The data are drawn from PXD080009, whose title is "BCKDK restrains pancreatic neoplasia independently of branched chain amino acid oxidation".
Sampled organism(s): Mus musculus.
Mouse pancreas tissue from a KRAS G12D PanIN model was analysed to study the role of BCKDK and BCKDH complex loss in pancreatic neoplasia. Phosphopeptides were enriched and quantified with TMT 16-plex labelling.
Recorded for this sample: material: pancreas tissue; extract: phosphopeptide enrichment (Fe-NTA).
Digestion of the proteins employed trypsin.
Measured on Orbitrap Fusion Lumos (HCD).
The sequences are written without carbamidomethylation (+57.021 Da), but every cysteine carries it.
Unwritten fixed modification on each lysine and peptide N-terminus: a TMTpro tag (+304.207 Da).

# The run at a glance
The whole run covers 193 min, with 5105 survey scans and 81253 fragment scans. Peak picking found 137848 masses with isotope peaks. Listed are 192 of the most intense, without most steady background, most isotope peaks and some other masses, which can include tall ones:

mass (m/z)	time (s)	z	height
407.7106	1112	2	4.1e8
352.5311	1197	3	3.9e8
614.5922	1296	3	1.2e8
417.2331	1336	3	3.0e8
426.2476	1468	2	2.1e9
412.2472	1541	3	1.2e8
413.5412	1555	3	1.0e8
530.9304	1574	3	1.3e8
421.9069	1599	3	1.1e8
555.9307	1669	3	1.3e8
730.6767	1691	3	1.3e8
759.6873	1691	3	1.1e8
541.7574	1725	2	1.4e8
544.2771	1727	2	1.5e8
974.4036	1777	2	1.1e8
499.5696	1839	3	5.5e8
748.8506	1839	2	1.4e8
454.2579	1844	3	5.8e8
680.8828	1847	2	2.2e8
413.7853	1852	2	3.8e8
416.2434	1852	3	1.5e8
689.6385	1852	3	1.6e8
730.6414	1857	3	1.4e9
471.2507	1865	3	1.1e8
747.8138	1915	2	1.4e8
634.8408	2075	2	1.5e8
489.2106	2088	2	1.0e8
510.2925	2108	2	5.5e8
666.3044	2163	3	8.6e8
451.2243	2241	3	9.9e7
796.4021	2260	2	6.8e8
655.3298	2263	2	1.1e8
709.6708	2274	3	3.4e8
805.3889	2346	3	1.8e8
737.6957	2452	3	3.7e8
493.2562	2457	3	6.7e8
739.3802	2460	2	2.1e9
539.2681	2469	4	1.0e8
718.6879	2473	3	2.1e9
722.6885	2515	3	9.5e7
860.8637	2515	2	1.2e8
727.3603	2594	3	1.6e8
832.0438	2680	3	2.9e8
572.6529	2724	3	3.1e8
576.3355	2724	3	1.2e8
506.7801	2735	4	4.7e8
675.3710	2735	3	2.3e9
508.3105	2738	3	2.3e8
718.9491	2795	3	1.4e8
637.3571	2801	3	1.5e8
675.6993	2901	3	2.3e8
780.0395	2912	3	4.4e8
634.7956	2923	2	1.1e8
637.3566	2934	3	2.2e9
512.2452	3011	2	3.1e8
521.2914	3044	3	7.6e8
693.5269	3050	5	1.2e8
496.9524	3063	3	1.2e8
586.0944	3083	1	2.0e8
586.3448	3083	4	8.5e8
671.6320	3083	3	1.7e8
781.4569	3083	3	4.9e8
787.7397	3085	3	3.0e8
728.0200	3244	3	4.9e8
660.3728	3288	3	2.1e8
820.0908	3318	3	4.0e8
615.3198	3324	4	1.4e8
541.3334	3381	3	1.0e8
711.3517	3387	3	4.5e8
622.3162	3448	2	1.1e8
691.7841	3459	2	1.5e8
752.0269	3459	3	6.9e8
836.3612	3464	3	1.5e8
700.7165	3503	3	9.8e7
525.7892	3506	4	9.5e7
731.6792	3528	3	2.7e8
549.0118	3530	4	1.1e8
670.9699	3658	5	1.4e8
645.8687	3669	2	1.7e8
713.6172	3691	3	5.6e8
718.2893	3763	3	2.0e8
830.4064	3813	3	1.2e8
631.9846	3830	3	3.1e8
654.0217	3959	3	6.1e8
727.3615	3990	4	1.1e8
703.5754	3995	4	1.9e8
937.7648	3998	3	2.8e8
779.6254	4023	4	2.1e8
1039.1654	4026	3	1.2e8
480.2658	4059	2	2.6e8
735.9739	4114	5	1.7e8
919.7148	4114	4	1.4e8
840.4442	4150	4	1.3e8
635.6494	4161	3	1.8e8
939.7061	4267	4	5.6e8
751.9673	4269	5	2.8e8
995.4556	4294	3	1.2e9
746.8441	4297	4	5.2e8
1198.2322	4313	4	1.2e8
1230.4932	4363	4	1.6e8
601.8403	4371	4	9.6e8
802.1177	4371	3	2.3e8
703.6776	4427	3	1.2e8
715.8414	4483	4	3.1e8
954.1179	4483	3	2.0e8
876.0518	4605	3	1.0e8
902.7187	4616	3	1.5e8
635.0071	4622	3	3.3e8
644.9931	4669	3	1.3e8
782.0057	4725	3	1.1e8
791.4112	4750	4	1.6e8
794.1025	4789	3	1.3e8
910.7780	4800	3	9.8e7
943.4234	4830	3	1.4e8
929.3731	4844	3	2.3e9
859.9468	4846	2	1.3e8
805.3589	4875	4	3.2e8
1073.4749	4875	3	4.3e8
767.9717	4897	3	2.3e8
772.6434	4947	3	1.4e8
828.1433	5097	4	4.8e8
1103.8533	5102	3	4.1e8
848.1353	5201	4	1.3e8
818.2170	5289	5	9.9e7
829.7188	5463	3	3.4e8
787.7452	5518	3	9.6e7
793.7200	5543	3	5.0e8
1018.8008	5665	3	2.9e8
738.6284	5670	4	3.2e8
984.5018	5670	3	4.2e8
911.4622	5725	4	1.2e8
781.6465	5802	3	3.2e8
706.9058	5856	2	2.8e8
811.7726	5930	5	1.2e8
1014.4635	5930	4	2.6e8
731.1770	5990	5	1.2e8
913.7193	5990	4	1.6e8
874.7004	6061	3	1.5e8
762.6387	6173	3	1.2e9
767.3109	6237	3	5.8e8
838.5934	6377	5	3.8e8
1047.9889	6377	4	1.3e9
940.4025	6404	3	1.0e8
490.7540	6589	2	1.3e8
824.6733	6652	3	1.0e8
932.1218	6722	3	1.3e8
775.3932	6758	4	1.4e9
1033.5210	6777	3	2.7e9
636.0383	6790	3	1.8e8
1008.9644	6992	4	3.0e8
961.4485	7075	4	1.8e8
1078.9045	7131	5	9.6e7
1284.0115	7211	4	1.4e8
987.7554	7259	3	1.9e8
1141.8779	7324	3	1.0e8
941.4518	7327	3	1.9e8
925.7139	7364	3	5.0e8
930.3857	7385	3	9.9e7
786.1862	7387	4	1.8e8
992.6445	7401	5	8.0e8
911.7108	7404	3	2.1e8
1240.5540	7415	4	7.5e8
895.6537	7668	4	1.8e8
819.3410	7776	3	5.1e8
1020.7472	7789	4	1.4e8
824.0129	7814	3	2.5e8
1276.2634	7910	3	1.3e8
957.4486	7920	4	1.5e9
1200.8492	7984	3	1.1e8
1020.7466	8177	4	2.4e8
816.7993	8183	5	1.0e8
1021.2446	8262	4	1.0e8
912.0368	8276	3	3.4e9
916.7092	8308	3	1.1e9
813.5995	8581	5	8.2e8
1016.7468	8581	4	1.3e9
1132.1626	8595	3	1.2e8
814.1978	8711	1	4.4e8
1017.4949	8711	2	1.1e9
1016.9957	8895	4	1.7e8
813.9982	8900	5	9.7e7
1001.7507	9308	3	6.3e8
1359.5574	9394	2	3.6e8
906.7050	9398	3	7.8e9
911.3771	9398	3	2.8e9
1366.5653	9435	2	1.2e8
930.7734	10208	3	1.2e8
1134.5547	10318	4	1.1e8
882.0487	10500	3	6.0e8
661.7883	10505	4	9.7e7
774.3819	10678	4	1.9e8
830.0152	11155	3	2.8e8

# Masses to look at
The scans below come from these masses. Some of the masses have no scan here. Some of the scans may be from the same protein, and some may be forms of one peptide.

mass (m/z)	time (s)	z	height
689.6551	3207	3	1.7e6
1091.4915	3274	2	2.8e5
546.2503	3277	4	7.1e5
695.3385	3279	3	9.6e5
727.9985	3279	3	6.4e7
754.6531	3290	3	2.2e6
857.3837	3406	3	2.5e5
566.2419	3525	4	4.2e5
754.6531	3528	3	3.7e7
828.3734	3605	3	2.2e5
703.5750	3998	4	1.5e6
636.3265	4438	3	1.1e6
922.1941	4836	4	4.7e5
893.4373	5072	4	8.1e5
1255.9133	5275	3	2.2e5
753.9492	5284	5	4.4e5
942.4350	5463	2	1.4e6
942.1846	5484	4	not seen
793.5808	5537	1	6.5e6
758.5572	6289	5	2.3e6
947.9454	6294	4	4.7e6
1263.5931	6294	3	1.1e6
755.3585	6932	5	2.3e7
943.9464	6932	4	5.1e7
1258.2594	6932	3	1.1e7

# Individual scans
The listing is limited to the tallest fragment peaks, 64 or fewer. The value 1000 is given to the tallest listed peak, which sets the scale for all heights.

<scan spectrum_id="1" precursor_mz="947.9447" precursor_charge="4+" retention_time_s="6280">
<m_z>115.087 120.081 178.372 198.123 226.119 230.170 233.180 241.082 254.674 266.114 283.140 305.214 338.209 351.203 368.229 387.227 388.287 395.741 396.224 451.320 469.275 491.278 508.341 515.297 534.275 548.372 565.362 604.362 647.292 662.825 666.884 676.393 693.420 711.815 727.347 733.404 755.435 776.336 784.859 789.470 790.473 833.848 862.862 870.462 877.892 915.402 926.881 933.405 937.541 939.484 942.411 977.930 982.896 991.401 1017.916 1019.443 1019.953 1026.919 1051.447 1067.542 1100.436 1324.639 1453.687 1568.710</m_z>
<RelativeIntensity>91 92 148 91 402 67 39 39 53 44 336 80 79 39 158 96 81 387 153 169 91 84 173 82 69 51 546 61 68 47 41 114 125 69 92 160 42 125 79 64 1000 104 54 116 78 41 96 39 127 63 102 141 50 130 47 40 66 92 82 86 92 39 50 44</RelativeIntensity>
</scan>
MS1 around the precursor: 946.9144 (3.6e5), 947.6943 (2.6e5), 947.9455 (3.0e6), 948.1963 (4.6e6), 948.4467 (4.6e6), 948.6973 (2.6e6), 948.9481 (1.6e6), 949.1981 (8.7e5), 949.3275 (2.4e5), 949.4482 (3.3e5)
Peak annotations: y(1) 451.320 | y(2) 508.341 | y(2)(2+) 254.674 | y(3) 565.362 | y(4) 693.420 | y(5) 790.473 | y(5)(2+) 395.741 | y(6) 937.541 | y(6)(2+) 469.275 | y(10)(2+) 666.884 | b(2) 491.278 | b(3) 604.362 | b(4) 733.404 | b(5) 870.462 | b(8)(2+) 647.292 | b(9)(2+) 711.815 | b(10)(2+) 776.336 | b(11)(2+) 833.848 | b(13)(2+) 926.881 | b(14)(2+) 991.401 | b(15)(2+) 1026.919 | b(16)(2+) 1100.436 | y(4)-17 676.393 | y(5)-17(2+) 387.227 | b(6)-98 939.484 | b(7)-98 1067.542 | b(7)-98(2+) 534.275 | b(9)-98 1324.639 | b(9)-98(2+) 662.825 | b(10)-98 1453.687 | b(10)-98(2+) 727.347 | b(11)-98 1568.710 | b(11)-98(2+) 784.859 | b(13)-98(2+) 877.892 | b(14)-98(2+) 942.411 | b(14)-17(2+) 982.896 | b(15)-98(2+) 977.930 | b(15)-18(2+) 1017.916 | b(16)-98(2+) 1051.447 | int(PQ-28) 198.123 | int(PQ) 226.119 | int(PQG) 283.140 | int(PQGL) 396.224 | imm F 120.081 | intact tag 305.214
Putative IDs:
1) GELEHS(+79.97)QQEEDGEEAM(+15.99)VGTPQGLFPQGGK	99%

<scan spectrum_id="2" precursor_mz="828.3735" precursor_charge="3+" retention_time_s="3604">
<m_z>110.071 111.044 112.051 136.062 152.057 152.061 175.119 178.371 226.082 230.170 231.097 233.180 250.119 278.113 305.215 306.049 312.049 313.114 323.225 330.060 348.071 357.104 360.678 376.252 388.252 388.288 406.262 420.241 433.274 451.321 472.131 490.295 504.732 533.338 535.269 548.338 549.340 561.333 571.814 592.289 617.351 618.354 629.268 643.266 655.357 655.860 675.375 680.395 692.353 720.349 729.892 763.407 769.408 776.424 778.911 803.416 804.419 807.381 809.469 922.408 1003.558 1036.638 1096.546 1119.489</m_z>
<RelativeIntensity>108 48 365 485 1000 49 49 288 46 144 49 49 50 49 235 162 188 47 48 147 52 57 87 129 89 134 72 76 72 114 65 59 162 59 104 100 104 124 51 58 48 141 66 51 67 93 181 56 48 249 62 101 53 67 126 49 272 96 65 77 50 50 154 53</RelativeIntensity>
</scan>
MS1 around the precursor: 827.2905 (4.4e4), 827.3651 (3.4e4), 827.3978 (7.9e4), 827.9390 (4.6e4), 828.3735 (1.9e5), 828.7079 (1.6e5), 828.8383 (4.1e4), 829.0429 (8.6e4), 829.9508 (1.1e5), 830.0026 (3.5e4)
Peak annotations: y(5) 809.469 | y(8) 1096.546 | b(1) 420.241 | b(2) 535.269 | b(3) 592.289 | b(4) 720.349 | b(5) 807.381 | b(6) 922.408 | b(8)-98 1119.489 | a(4) 692.353 | intact tag 305.215
Putative IDs:
1) DDGQSDS(+79.97)QAVDGDGKTEA	90%

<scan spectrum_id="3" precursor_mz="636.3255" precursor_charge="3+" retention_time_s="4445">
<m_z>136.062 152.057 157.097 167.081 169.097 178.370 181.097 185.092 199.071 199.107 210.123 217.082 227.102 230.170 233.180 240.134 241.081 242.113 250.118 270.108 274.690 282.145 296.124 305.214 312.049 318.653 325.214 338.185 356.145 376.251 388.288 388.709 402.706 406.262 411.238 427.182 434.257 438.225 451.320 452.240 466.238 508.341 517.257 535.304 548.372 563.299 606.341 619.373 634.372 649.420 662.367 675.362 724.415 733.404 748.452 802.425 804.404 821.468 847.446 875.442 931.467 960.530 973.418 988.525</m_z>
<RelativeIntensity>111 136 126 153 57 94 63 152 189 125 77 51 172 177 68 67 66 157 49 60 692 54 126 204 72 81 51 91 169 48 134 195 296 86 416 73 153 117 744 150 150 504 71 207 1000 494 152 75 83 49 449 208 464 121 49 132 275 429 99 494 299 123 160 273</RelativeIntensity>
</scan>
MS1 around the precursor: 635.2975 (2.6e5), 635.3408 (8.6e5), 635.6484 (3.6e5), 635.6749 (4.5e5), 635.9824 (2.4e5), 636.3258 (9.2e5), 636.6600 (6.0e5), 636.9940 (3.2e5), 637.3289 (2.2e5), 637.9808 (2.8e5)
Peak annotations: y(1) 451.320 | y(2) 508.341 | y(4) 724.415 | y(5) 821.468 | y(5)(2+) 411.238 | b(1) 406.262 | b(2) 535.304 | b(3) 606.341 | b(6) 973.418 | y(3)-18 619.373 | b(4)-98 675.362 | b(5)-98 804.404 | b(6)-98 875.442 | b(7)-98 988.525 | intact tag 305.214
Putative IDs:
1) TEAS(+79.97)EALPSEGK	99%

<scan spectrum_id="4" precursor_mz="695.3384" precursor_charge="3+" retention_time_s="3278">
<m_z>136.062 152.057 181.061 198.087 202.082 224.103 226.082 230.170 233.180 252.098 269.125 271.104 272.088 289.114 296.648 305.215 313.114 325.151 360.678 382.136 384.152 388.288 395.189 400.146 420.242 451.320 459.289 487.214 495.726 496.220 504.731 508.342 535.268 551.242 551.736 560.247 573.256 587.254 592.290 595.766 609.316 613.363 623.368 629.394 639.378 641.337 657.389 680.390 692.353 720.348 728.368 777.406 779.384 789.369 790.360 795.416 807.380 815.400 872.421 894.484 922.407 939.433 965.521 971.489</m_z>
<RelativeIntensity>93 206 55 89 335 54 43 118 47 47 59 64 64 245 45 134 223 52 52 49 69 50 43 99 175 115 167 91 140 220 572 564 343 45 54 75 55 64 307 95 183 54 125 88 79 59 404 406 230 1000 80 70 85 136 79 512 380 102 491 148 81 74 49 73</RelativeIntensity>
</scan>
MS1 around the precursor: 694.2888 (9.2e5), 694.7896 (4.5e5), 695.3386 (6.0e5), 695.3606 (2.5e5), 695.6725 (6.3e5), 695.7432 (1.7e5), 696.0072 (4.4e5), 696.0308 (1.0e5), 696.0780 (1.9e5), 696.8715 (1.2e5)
Against scan 2, the neutral mass is about 399.11 Da lighter. The peaks in common include scan 2's b(1), b(2), b(3), b(4), b(5) and b(6).
Peak annotations: y(1) 451.320 | y(2) 508.342 | y(3) 623.368 | y(4) 680.390 | y(5) 795.416 | y(6) 894.484 | y(7) 965.521 | b(1) 420.242 | b(2) 535.268 | b(3) 592.290 | b(4) 720.348 | b(5) 807.380 | b(6) 922.407 | y(5)-18 777.406 | b(5)-18 789.369 | b(5)-17 790.360 | a(4) 692.353 | a(5) 779.384 | int(S(-18.01)Q) 198.087 | int(S(-18.01)QA) 269.125 | int(SDS(-18.01)) 272.088 | int(DS(-18.01)Q) 313.114 | int(DS(-18.01)QA) 384.152 | int(QSDS(-18.01)) 400.146 | intact tag 305.215
Putative IDs:
1) DDGQSDS(-18.01)QAVDGDGK	85%

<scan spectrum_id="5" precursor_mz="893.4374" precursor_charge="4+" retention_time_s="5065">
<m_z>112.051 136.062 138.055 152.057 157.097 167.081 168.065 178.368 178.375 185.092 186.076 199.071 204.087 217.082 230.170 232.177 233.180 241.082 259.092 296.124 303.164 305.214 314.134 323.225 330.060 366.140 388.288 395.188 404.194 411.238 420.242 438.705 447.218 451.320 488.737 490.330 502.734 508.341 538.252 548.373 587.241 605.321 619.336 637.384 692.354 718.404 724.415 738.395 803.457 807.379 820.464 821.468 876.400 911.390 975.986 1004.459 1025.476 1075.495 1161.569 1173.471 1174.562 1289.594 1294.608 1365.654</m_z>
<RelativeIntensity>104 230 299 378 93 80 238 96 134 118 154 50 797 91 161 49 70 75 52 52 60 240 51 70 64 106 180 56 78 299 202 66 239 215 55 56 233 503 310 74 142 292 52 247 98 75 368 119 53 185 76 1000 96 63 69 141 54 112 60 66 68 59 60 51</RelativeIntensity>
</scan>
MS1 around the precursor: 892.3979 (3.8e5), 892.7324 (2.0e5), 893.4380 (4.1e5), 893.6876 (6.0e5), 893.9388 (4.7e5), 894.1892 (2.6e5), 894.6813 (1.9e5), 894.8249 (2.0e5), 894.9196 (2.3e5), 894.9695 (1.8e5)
Against scan 3, this peptide measures about 1663.77 Da heavier. Shared peaks include that scan's y(1), y(2), y(4), y(5) and y(5)(2+).
Peak annotations: y(1) 451.320 | y(2) 508.341 | y(3) 637.384 | y(4) 724.415 | y(5) 821.468 | y(5)(2+) 411.238 | b(1) 420.242 | b(3) 605.321 | b(4) 692.354 | b(5) 807.379 | b(8) 1173.471 | b(15)(2+) 1075.495 | y(2)-18 490.330 | y(5)-18 803.457 | b(6)-98 876.400 | b(7)-98 1004.459 | b(9)-98 1174.562 | b(10)-98 1289.594 | b(14)-98(2+) 975.986 | int(PS-28) 157.097 | int(PS-18) 167.081 | int(PS) 185.092 | int(SE-18) 199.071 | int(SE) 217.082 | int(PSE-18) 296.124 | int(PSE) 314.134 | intact tag 305.214
Putative IDs:
1) DGQSDS(+79.97)QAVDGDGKTEASEALPSEGK	99%

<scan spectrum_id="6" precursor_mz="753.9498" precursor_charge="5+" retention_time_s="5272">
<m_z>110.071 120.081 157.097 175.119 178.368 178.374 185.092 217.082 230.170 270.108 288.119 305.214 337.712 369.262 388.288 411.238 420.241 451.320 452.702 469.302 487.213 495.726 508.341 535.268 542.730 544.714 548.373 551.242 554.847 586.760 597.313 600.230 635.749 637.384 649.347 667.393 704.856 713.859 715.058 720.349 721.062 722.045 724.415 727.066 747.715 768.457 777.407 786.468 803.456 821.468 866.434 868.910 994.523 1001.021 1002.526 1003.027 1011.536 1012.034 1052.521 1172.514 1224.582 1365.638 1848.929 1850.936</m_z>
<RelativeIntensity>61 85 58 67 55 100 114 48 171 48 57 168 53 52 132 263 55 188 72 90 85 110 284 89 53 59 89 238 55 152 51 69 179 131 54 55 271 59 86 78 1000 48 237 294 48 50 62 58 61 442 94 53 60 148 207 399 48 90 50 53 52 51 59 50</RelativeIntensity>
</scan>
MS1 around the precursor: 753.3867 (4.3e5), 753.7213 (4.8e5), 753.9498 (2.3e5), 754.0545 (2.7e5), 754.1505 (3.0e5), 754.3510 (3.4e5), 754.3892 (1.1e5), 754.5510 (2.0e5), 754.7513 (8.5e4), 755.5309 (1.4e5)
Against scan 5, this peptide measures about 194.99 Da heavier. Recurring here: scan 5's b(1), y(1), y(2), y(3), y(4), y(5) and y(5)(2+).
Peak annotations: y(1) 451.320 | y(2) 508.341 | y(3) 637.384 | y(4) 724.415 | y(5) 821.468 | y(5)(2+) 411.238 | b(1) 420.241 | b(2) 535.268 | b(4) 720.349 | y(5)-18 803.456 | int(EAS-18) 270.108 | int(EAS) 288.119 | intact tag 305.214
Putative IDs:
1) DDGQS(+79.97)DS(+79.97)QAVDGDGKTEASEALPSEGK	85%

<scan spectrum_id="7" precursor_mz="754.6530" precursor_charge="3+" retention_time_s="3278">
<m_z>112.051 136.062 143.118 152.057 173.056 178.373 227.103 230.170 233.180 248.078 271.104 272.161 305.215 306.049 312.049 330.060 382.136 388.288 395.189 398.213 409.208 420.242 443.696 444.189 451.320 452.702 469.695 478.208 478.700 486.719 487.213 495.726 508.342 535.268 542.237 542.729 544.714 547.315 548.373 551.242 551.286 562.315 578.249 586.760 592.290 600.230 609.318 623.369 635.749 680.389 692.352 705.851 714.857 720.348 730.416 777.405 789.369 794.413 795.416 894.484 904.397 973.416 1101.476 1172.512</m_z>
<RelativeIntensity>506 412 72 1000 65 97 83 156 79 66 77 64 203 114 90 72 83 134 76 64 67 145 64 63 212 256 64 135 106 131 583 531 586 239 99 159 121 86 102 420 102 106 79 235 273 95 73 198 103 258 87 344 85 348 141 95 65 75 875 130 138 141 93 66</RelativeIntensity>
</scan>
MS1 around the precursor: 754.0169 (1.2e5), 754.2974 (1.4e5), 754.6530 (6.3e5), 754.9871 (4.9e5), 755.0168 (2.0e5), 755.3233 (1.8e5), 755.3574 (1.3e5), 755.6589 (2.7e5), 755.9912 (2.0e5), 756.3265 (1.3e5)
Compared with scan 2, the neutral mass is about 221.16 Da lighter. Shared peaks include scan 2's b(1), b(2), b(3) and b(4).
Peak annotations: y(1) 451.320 | y(2) 508.342 | y(3) 623.369 | y(4) 680.389 | y(5) 795.416 | y(5)(2+) 398.213 | y(6) 894.484 | b(1) 420.242 | b(2) 535.268 | b(3) 592.290 | b(4) 720.348 | y(5)-18 777.405 | b(5)-98 789.369 | b(6)-98 904.397 | a(4) 692.352 | intact tag 305.215
Putative IDs:
1) DDGQS(+79.97)DS(+79.97)QAVDGDGK	99%

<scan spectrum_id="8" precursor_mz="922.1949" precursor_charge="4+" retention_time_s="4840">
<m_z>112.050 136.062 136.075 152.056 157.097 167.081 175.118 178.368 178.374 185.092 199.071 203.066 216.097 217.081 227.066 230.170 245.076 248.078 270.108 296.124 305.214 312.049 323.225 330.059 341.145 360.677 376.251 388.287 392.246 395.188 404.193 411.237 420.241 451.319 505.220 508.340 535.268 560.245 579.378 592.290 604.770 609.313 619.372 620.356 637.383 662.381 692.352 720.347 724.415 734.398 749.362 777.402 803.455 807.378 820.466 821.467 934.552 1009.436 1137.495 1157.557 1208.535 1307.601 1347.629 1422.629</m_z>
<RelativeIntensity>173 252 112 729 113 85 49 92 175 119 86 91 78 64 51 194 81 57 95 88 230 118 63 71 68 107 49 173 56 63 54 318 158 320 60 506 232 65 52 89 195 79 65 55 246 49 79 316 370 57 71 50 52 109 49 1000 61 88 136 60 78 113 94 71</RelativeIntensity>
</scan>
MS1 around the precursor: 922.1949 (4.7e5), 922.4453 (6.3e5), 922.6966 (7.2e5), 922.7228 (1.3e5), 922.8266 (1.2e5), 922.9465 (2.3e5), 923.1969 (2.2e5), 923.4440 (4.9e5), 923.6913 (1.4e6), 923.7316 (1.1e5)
Against scan 6, this peptide measures about 79.96 Da lighter. Recurring here: that scan's b(2), b(4), y(1), y(2), y(3), y(4), y(5) and y(5)(2+).
Peak annotations: y(1) 451.319 | y(2) 508.340 | y(3) 637.383 | y(4) 724.415 | y(5) 821.467 | y(5)(2+) 411.237 | y(6) 934.552 | b(1) 420.241 | b(2) 535.268 | b(3) 592.290 | b(4) 720.347 | b(5) 807.378 | b(7) 1009.436 | b(8) 1137.495 | b(9) 1208.535 | b(10) 1307.601 | b(11) 1422.629 | b(17)(2+) 1157.557 | y(3)-18 619.372 | y(3)-17 620.356 | y(5)-18 803.455 | a(1) 392.246 | a(4) 692.352 | int(PS-28) 157.097 | int(PS-18) 167.081 | int(PS) 185.092 | int(SE-18) 199.071 | int(SD) 203.066 | int(QS) 216.097 | int(SE) 217.081 | int(GDGK) 662.381 | intact tag 305.214
Putative IDs:
1) DDGQSDSQAVDGDGKTEAS(+79.97)EALPSEGK	75%
2) DDGQSDSQAVDGDGKT(+79.97)EASEALPSEGK	20%
These differ only in where the modification sits.

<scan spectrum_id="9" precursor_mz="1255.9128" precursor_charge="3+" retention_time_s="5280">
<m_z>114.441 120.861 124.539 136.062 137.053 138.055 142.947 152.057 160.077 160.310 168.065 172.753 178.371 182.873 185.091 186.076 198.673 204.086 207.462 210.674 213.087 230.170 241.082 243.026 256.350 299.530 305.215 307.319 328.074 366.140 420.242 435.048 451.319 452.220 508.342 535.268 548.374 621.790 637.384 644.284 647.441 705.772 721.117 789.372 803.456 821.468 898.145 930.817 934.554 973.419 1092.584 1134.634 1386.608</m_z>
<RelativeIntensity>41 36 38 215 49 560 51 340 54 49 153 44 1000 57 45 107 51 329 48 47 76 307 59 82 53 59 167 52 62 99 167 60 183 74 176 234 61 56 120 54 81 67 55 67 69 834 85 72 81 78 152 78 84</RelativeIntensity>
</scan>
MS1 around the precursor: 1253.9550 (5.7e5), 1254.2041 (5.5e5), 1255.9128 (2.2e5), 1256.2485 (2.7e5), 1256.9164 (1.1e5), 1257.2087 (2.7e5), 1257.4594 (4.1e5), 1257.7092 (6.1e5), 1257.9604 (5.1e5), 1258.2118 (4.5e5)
Same neutral mass as scan 6, at another charge and at about the same time. The peaks in common include that scan's b(1), b(2), y(1), y(2), y(3) and y(5).
Peak annotations: y(1) 451.319 | y(2) 508.342 | y(3) 637.384 | y(5) 821.468 | y(6) 934.554 | y(8) 1134.634 | y(16)(2+) 1092.584 | b(1) 420.242 | b(2) 535.268 | y(5)-18 803.456 | b(5)-98 789.372 | intact tag 305.215
Putative IDs:
1) DDGQS(+79.97)DS(+79.97)QAVDGDGKTEASEALPSEGK	75%
2) DDGQS(+79.97)DSQAVDGDGKTEAS(+79.97)EALPSEGK	5%
These differ only in where the modification sits.

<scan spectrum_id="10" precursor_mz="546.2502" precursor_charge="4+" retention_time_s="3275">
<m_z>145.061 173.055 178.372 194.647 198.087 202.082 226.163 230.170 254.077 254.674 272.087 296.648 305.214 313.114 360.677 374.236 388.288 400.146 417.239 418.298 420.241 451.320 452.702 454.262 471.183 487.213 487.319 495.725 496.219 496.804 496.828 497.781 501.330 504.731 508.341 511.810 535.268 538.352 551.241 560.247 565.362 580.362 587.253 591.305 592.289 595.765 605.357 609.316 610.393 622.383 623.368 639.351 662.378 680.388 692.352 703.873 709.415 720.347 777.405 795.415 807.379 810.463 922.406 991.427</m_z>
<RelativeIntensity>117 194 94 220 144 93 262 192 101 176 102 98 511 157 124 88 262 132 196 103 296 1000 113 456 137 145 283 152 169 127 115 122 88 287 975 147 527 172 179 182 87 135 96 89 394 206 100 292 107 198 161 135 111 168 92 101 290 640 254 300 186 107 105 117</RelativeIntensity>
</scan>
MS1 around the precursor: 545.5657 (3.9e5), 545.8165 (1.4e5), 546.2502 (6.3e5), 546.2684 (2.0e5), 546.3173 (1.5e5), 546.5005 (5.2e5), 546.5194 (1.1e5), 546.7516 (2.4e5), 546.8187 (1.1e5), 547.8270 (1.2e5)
Compared with scan 7, the neutral mass is about 79.97 Da lighter. The peaks in common include that scan's b(2), b(3), b(4), y(1), y(2), y(3), y(4) and y(5).
Peak annotations: y(1) 451.320 | y(1)(2+) 226.163 | y(2) 508.341 | y(2)(2+) 254.674 | y(3) 623.368 | y(4) 680.388 | y(5) 795.415 | b(1) 420.241 | b(2) 535.268 | b(3) 592.289 | b(4) 720.347 | b(5) 807.379 | b(6) 922.406 | y(3)-18 605.357 | y(4)-18 662.378 | y(5)-18 777.405 | b(7)-98 991.427 | a(4) 692.352 | int(DG-28) 145.061 | int(DG) 173.055 | intact tag 305.214
Putative IDs:
1) DDGQSDS(+79.97)QAVDGDGK	95%

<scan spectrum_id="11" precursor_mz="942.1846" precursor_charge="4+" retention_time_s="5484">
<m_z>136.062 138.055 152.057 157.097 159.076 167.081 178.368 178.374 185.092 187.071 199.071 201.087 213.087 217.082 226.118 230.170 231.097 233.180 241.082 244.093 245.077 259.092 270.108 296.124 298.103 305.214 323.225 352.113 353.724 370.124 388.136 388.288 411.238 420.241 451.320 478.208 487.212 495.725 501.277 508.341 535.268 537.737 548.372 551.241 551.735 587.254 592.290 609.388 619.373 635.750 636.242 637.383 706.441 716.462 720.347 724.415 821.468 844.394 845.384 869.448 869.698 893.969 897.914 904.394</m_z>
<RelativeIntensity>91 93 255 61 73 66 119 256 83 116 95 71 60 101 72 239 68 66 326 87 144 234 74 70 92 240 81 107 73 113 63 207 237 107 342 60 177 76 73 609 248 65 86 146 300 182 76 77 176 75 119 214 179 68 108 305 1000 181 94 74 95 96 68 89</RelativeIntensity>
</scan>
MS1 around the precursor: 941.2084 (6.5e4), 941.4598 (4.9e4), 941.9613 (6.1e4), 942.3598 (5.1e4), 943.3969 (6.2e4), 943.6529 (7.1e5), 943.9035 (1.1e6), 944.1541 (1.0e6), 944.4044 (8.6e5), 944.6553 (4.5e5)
Same neutral mass as scan 6, at another charge, but 4 min later. Recurring here: scan 6's b(2), b(4), y(1), y(2), y(3), y(4), y(5) and y(5)(2+).
Peak annotations: y(1) 451.320 | y(2) 508.341 | y(3) 637.383 | y(4) 724.415 | y(5) 821.468 | y(5)(2+) 411.238 | b(1) 420.241 | b(2) 535.268 | b(3) 592.290 | b(4) 720.347 | y(3)-18 619.373 | b(6)-98 904.394 | intact tag 305.214
Putative IDs:
1) DDGQS(+79.97)DS(+79.97)QAVDGDGKTEASEALPSEGK	70%
2) DDGQS(+79.97)DSQAVDGDGKTEAS(+79.97)EALPSEGK	10%
3) DDGQS(+79.97)DSQAVDGDGKT(+79.97)EASEALPSEGK	5%
These differ only in where the modification sits.

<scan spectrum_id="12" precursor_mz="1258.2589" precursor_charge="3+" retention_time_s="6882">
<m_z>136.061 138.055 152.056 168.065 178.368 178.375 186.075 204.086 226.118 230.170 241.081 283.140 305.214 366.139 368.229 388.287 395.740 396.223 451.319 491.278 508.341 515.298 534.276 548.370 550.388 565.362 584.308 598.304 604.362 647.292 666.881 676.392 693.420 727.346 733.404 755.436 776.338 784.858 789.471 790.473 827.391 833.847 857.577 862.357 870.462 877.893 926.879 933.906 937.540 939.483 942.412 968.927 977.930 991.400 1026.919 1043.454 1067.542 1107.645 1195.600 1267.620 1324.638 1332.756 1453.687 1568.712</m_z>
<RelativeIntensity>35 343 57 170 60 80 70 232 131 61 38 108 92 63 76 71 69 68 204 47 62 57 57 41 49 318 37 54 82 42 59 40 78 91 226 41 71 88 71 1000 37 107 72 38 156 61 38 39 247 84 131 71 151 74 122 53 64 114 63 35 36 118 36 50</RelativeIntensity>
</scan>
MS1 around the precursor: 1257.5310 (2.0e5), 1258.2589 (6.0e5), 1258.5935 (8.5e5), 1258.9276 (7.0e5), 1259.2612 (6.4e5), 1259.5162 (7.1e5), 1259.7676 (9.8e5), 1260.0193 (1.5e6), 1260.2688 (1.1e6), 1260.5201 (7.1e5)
Relative to scan 1, this peptide measures about 15.99 Da lighter. The peaks in common include scan 1's y(1), y(2), y(3), y(4), y(5), y(5)(2+), y(6) and y(10)(2+).
Peak annotations: y(1) 451.319 | y(2) 508.341 | y(3) 565.362 | y(4) 693.420 | y(5) 790.473 | y(5)(2+) 395.740 | y(6) 937.540 | y(8) 1107.645 | y(10) 1332.756 | y(10)(2+) 666.881 | b(2) 491.278 | b(3) 604.362 | b(4) 733.404 | b(5) 870.462 | b(8)(2+) 647.292 | b(10)(2+) 776.338 | b(11)(2+) 833.847 | b(12)(2+) 862.357 | b(13)(2+) 926.879 | b(14)(2+) 991.400 | b(15)(2+) 1026.919 | y(4)-17 676.392 | b(6)-98 939.483 | b(7)-98 1067.542 | b(7)-98(2+) 534.276 | b(8)-98 1195.600 | b(8)-98(2+) 598.304 | b(9)-98 1324.638 | b(10)-98 1453.687 | b(10)-98(2+) 727.346 | b(11)-98 1568.712 | b(11)-98(2+) 784.858 | b(13)-98(2+) 877.893 | b(14)-98(2+) 942.412 | b(15)-98(2+) 977.930 | b(16)-98(2+) 1043.454 | int(PQ) 226.118 | int(PQG) 283.140 | int(PQGL) 396.223 | intact tag 305.214
Putative IDs:
1) GELEHS(+79.97)QQEEDGEEAMVGTPQGLFPQGGK	99%

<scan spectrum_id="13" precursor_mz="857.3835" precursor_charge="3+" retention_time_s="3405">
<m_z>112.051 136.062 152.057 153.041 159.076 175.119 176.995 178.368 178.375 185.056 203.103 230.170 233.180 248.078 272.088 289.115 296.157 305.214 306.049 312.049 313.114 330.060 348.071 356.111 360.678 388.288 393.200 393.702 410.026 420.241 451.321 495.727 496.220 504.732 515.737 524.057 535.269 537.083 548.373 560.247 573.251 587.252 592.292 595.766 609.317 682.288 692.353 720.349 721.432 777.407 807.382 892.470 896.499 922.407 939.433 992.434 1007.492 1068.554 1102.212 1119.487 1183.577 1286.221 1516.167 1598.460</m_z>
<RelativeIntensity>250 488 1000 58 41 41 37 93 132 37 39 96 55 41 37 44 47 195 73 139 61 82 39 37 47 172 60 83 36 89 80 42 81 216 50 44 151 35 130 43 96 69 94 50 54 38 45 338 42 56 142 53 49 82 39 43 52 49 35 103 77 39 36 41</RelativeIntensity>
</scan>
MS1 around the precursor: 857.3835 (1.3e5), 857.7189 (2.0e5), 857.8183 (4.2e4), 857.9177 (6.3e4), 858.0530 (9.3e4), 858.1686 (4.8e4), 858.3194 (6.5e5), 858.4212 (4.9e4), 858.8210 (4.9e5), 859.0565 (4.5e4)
Relative to scan 2, the neutral mass is about 87.03 Da heavier. Recurring here: scan 2's b(1), b(2), b(3), b(4), b(5) and b(6). Shifted by that mass: that scan's y(5) to 896.499 (y(6) here), y(8) to 1183.577 (y(9) here).
Peak annotations: y(6) 896.499 | y(8) 1068.554 | y(9) 1183.577 | b(1) 420.241 | b(2) 535.269 | b(3) 592.292 | b(4) 720.349 | b(5) 807.382 | b(6) 922.407 | y(2)-18 159.076 | b(8)-98 1119.487 | a(4) 692.353 | intact tag 305.214
Putative IDs:
1) DDGQSDS(+79.97)QAVDGDGKTEAS	99%

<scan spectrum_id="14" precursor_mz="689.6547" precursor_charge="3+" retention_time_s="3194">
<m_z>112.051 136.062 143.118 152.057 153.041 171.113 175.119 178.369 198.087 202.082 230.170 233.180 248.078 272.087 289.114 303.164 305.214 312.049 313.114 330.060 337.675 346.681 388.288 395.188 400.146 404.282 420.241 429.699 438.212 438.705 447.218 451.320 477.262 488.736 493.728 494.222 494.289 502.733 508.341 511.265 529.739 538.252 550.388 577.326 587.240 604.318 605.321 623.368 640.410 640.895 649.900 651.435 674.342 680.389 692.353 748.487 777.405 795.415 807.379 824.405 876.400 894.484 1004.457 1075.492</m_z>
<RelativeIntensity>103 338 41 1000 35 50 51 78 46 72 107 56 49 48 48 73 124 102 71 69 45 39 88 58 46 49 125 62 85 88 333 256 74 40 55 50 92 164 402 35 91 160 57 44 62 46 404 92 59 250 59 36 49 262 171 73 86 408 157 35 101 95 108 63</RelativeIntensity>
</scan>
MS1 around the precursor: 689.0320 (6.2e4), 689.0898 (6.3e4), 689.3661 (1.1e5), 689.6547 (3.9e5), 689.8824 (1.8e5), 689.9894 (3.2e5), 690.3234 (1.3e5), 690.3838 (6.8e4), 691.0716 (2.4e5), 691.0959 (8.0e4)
Relative to scan 10, this peptide measures about 115.03 Da lighter. The peaks in common include that scan's b(1), y(1), y(2), y(3), y(4) and y(5). Shifted by that mass: that scan's b(3) to 477.262 (b(2) here), b(4) to 605.321 (b(3) here), b(5) to 692.353 (b(4) here), b(6) to 807.379 (b(5) here).
Peak annotations: y(1) 451.320 | y(2) 508.341 | y(3) 623.368 | y(4) 680.389 | y(5) 795.415 | y(6) 894.484 | b(1) 420.241 | b(2) 477.262 | b(3) 605.321 | b(4) 692.353 | b(5) 807.379 | y(5)-18 777.405 | b(4)-18 674.342 | b(6)-98 876.400 | b(7)-98 1004.457 | b(8)-98 1075.492 | a(3) 577.326 | intact tag 305.214
Putative IDs:
1) DGQSDS(+79.97)QAVDGDGK	99%

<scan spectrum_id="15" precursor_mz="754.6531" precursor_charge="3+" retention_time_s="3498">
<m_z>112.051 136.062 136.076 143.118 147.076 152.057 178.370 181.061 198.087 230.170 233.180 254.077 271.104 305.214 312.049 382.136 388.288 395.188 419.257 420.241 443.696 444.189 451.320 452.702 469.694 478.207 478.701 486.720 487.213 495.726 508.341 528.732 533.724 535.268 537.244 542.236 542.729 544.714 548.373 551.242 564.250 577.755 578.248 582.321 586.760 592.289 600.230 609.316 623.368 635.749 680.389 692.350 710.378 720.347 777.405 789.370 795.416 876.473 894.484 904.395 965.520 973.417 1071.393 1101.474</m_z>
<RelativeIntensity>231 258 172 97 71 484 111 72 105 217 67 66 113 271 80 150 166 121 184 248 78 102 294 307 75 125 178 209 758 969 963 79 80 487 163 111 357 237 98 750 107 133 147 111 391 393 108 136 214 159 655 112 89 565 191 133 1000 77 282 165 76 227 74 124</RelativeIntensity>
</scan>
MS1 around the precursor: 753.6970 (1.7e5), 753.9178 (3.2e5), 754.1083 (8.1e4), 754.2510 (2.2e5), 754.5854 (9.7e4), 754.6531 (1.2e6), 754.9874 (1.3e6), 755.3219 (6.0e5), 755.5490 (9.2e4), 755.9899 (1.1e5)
Same precursor as scan 7, but 4 min later. The peaks in common include scan 7's b(3), b(4), y(1), y(2), y(3), y(4), y(5) and y(6).
Peak annotations: y(1) 451.320 | y(2) 508.341 | y(3) 623.368 | y(4) 680.389 | y(5) 795.416 | y(6) 894.484 | y(7) 965.520 | b(1) 420.241 | b(2) 535.268 | b(3) 592.289 | b(4) 720.347 | y(5)-18 777.405 | y(6)-18 876.473 | b(5)-98 789.370 | b(6)-98 904.395 | b(7)-98 1071.393 | a(4) 692.350 | intact tag 305.214
Putative IDs:
1) DDGQS(+79.97)DS(+79.97)QAVDGDGK	99%

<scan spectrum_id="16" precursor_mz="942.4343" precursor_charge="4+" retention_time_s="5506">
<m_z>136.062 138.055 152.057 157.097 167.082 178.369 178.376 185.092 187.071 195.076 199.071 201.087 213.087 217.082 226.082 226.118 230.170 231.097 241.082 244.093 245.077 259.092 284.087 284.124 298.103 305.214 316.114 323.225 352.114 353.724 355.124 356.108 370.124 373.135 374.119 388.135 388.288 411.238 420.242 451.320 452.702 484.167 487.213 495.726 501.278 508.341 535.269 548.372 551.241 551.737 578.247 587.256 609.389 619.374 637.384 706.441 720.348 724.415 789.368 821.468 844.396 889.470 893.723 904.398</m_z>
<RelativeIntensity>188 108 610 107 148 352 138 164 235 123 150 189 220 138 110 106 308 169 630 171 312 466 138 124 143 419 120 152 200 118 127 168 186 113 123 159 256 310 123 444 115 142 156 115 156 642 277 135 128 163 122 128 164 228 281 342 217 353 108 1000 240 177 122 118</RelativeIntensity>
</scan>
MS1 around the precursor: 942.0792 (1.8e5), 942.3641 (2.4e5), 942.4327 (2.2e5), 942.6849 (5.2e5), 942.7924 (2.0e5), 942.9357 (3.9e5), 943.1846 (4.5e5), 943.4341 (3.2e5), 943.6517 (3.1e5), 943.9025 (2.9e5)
Peak annotations: y(1) 451.320 | y(2) 508.341 | y(3) 637.384 | y(4) 724.415 | y(5) 821.468 | y(5)(2+) 411.238 | b(1) 420.242 | b(2) 535.269 | b(4) 720.348 | y(3)-18 619.374 | b(5)-98 789.368 | b(6)-98 904.398 | intact tag 305.214
Putative IDs:
1) DDGQS(+79.97)DS(+79.97)QAVDGDGKTEASEALPSEGK at M+1	45%
2) DDGQS(+79.97)DSQAVDGDGKTEAS(+79.97)EALPSEGK at M+1	25%
3) DDGQS(+79.97)DSQAVDGDGKT(+79.97)EASEALPSEGK at M+1	15%
These differ only in where the modification sits.

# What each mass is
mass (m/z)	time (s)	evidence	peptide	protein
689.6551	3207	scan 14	DGQSDS(+79.97)QAVDGDGK	Chga
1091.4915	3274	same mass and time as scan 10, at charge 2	DDGQSDS(+79.97)QAVDGDGK	Chga
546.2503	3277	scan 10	DDGQSDS(+79.97)QAVDGDGK	Chga
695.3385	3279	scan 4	DDGQSDS(-18.01)QAVDGDGK	Chga
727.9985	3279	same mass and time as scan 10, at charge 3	DDGQSDS(+79.97)QAVDGDGK	Chga
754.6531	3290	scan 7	DDGQS(+79.97)DS(+79.97)QAVDGDGK	Chga
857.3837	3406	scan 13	DDGQSDS(+79.97)QAVDGDGKTEAS	Chga
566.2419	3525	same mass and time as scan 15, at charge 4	DDGQS(+79.97)DS(+79.97)QAVDGDGK	Chga
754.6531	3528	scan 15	DDGQS(+79.97)DS(+79.97)QAVDGDGK	Chga
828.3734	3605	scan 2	DDGQSDS(+79.97)QAVDGDGKTEA	Chga
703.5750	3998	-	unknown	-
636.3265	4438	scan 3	TEAS(+79.97)EALPSEGK	Chga
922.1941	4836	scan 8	DDGQSDSQAVDGDGKTEAS(+79.97)EALPSEGK (site uncertain)	Chga
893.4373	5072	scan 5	DGQSDS(+79.97)QAVDGDGKTEASEALPSEGK	Chga
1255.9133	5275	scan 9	DDGQS(+79.97)DS(+79.97)QAVDGDGKTEASEALPSEGK (uncertain)	Chga, if the peptide is right
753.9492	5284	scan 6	DDGQS(+79.97)DS(+79.97)QAVDGDGKTEASEALPSEGK	Chga
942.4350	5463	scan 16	DDGQS(+79.97)DS(+79.97)QAVDGDGKTEASEALPSEGK at M+1 (site uncertain)	Chga
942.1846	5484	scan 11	DDGQS(+79.97)DS(+79.97)QAVDGDGKTEASEALPSEGK (site uncertain)	Chga
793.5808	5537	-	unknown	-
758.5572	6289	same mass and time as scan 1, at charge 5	GELEHS(+79.97)QQEEDGEEAM(+15.99)VGTPQGLFPQGGK	Chga
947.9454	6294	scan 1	GELEHS(+79.97)QQEEDGEEAM(+15.99)VGTPQGLFPQGGK	Chga
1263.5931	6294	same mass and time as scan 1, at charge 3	GELEHS(+79.97)QQEEDGEEAM(+15.99)VGTPQGLFPQGGK	Chga
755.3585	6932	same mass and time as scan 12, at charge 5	GELEHS(+79.97)QQEEDGEEAMVGTPQGLFPQGGK	Chga
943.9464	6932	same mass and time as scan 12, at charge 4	GELEHS(+79.97)QQEEDGEEAMVGTPQGLFPQGGK	Chga
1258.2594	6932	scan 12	GELEHS(+79.97)QQEEDGEEAMVGTPQGLFPQGGK	Chga

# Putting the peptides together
- Scans 1, 2, 3, 4, 5, 6, 7, 8, 10, 11, 12, 13, 14, 15 and 16: 8 peptides of Chromogranin-A (Chga, P26339). These scans cover residues 276-331 of its 463 residues. Scan 9 may belong here too.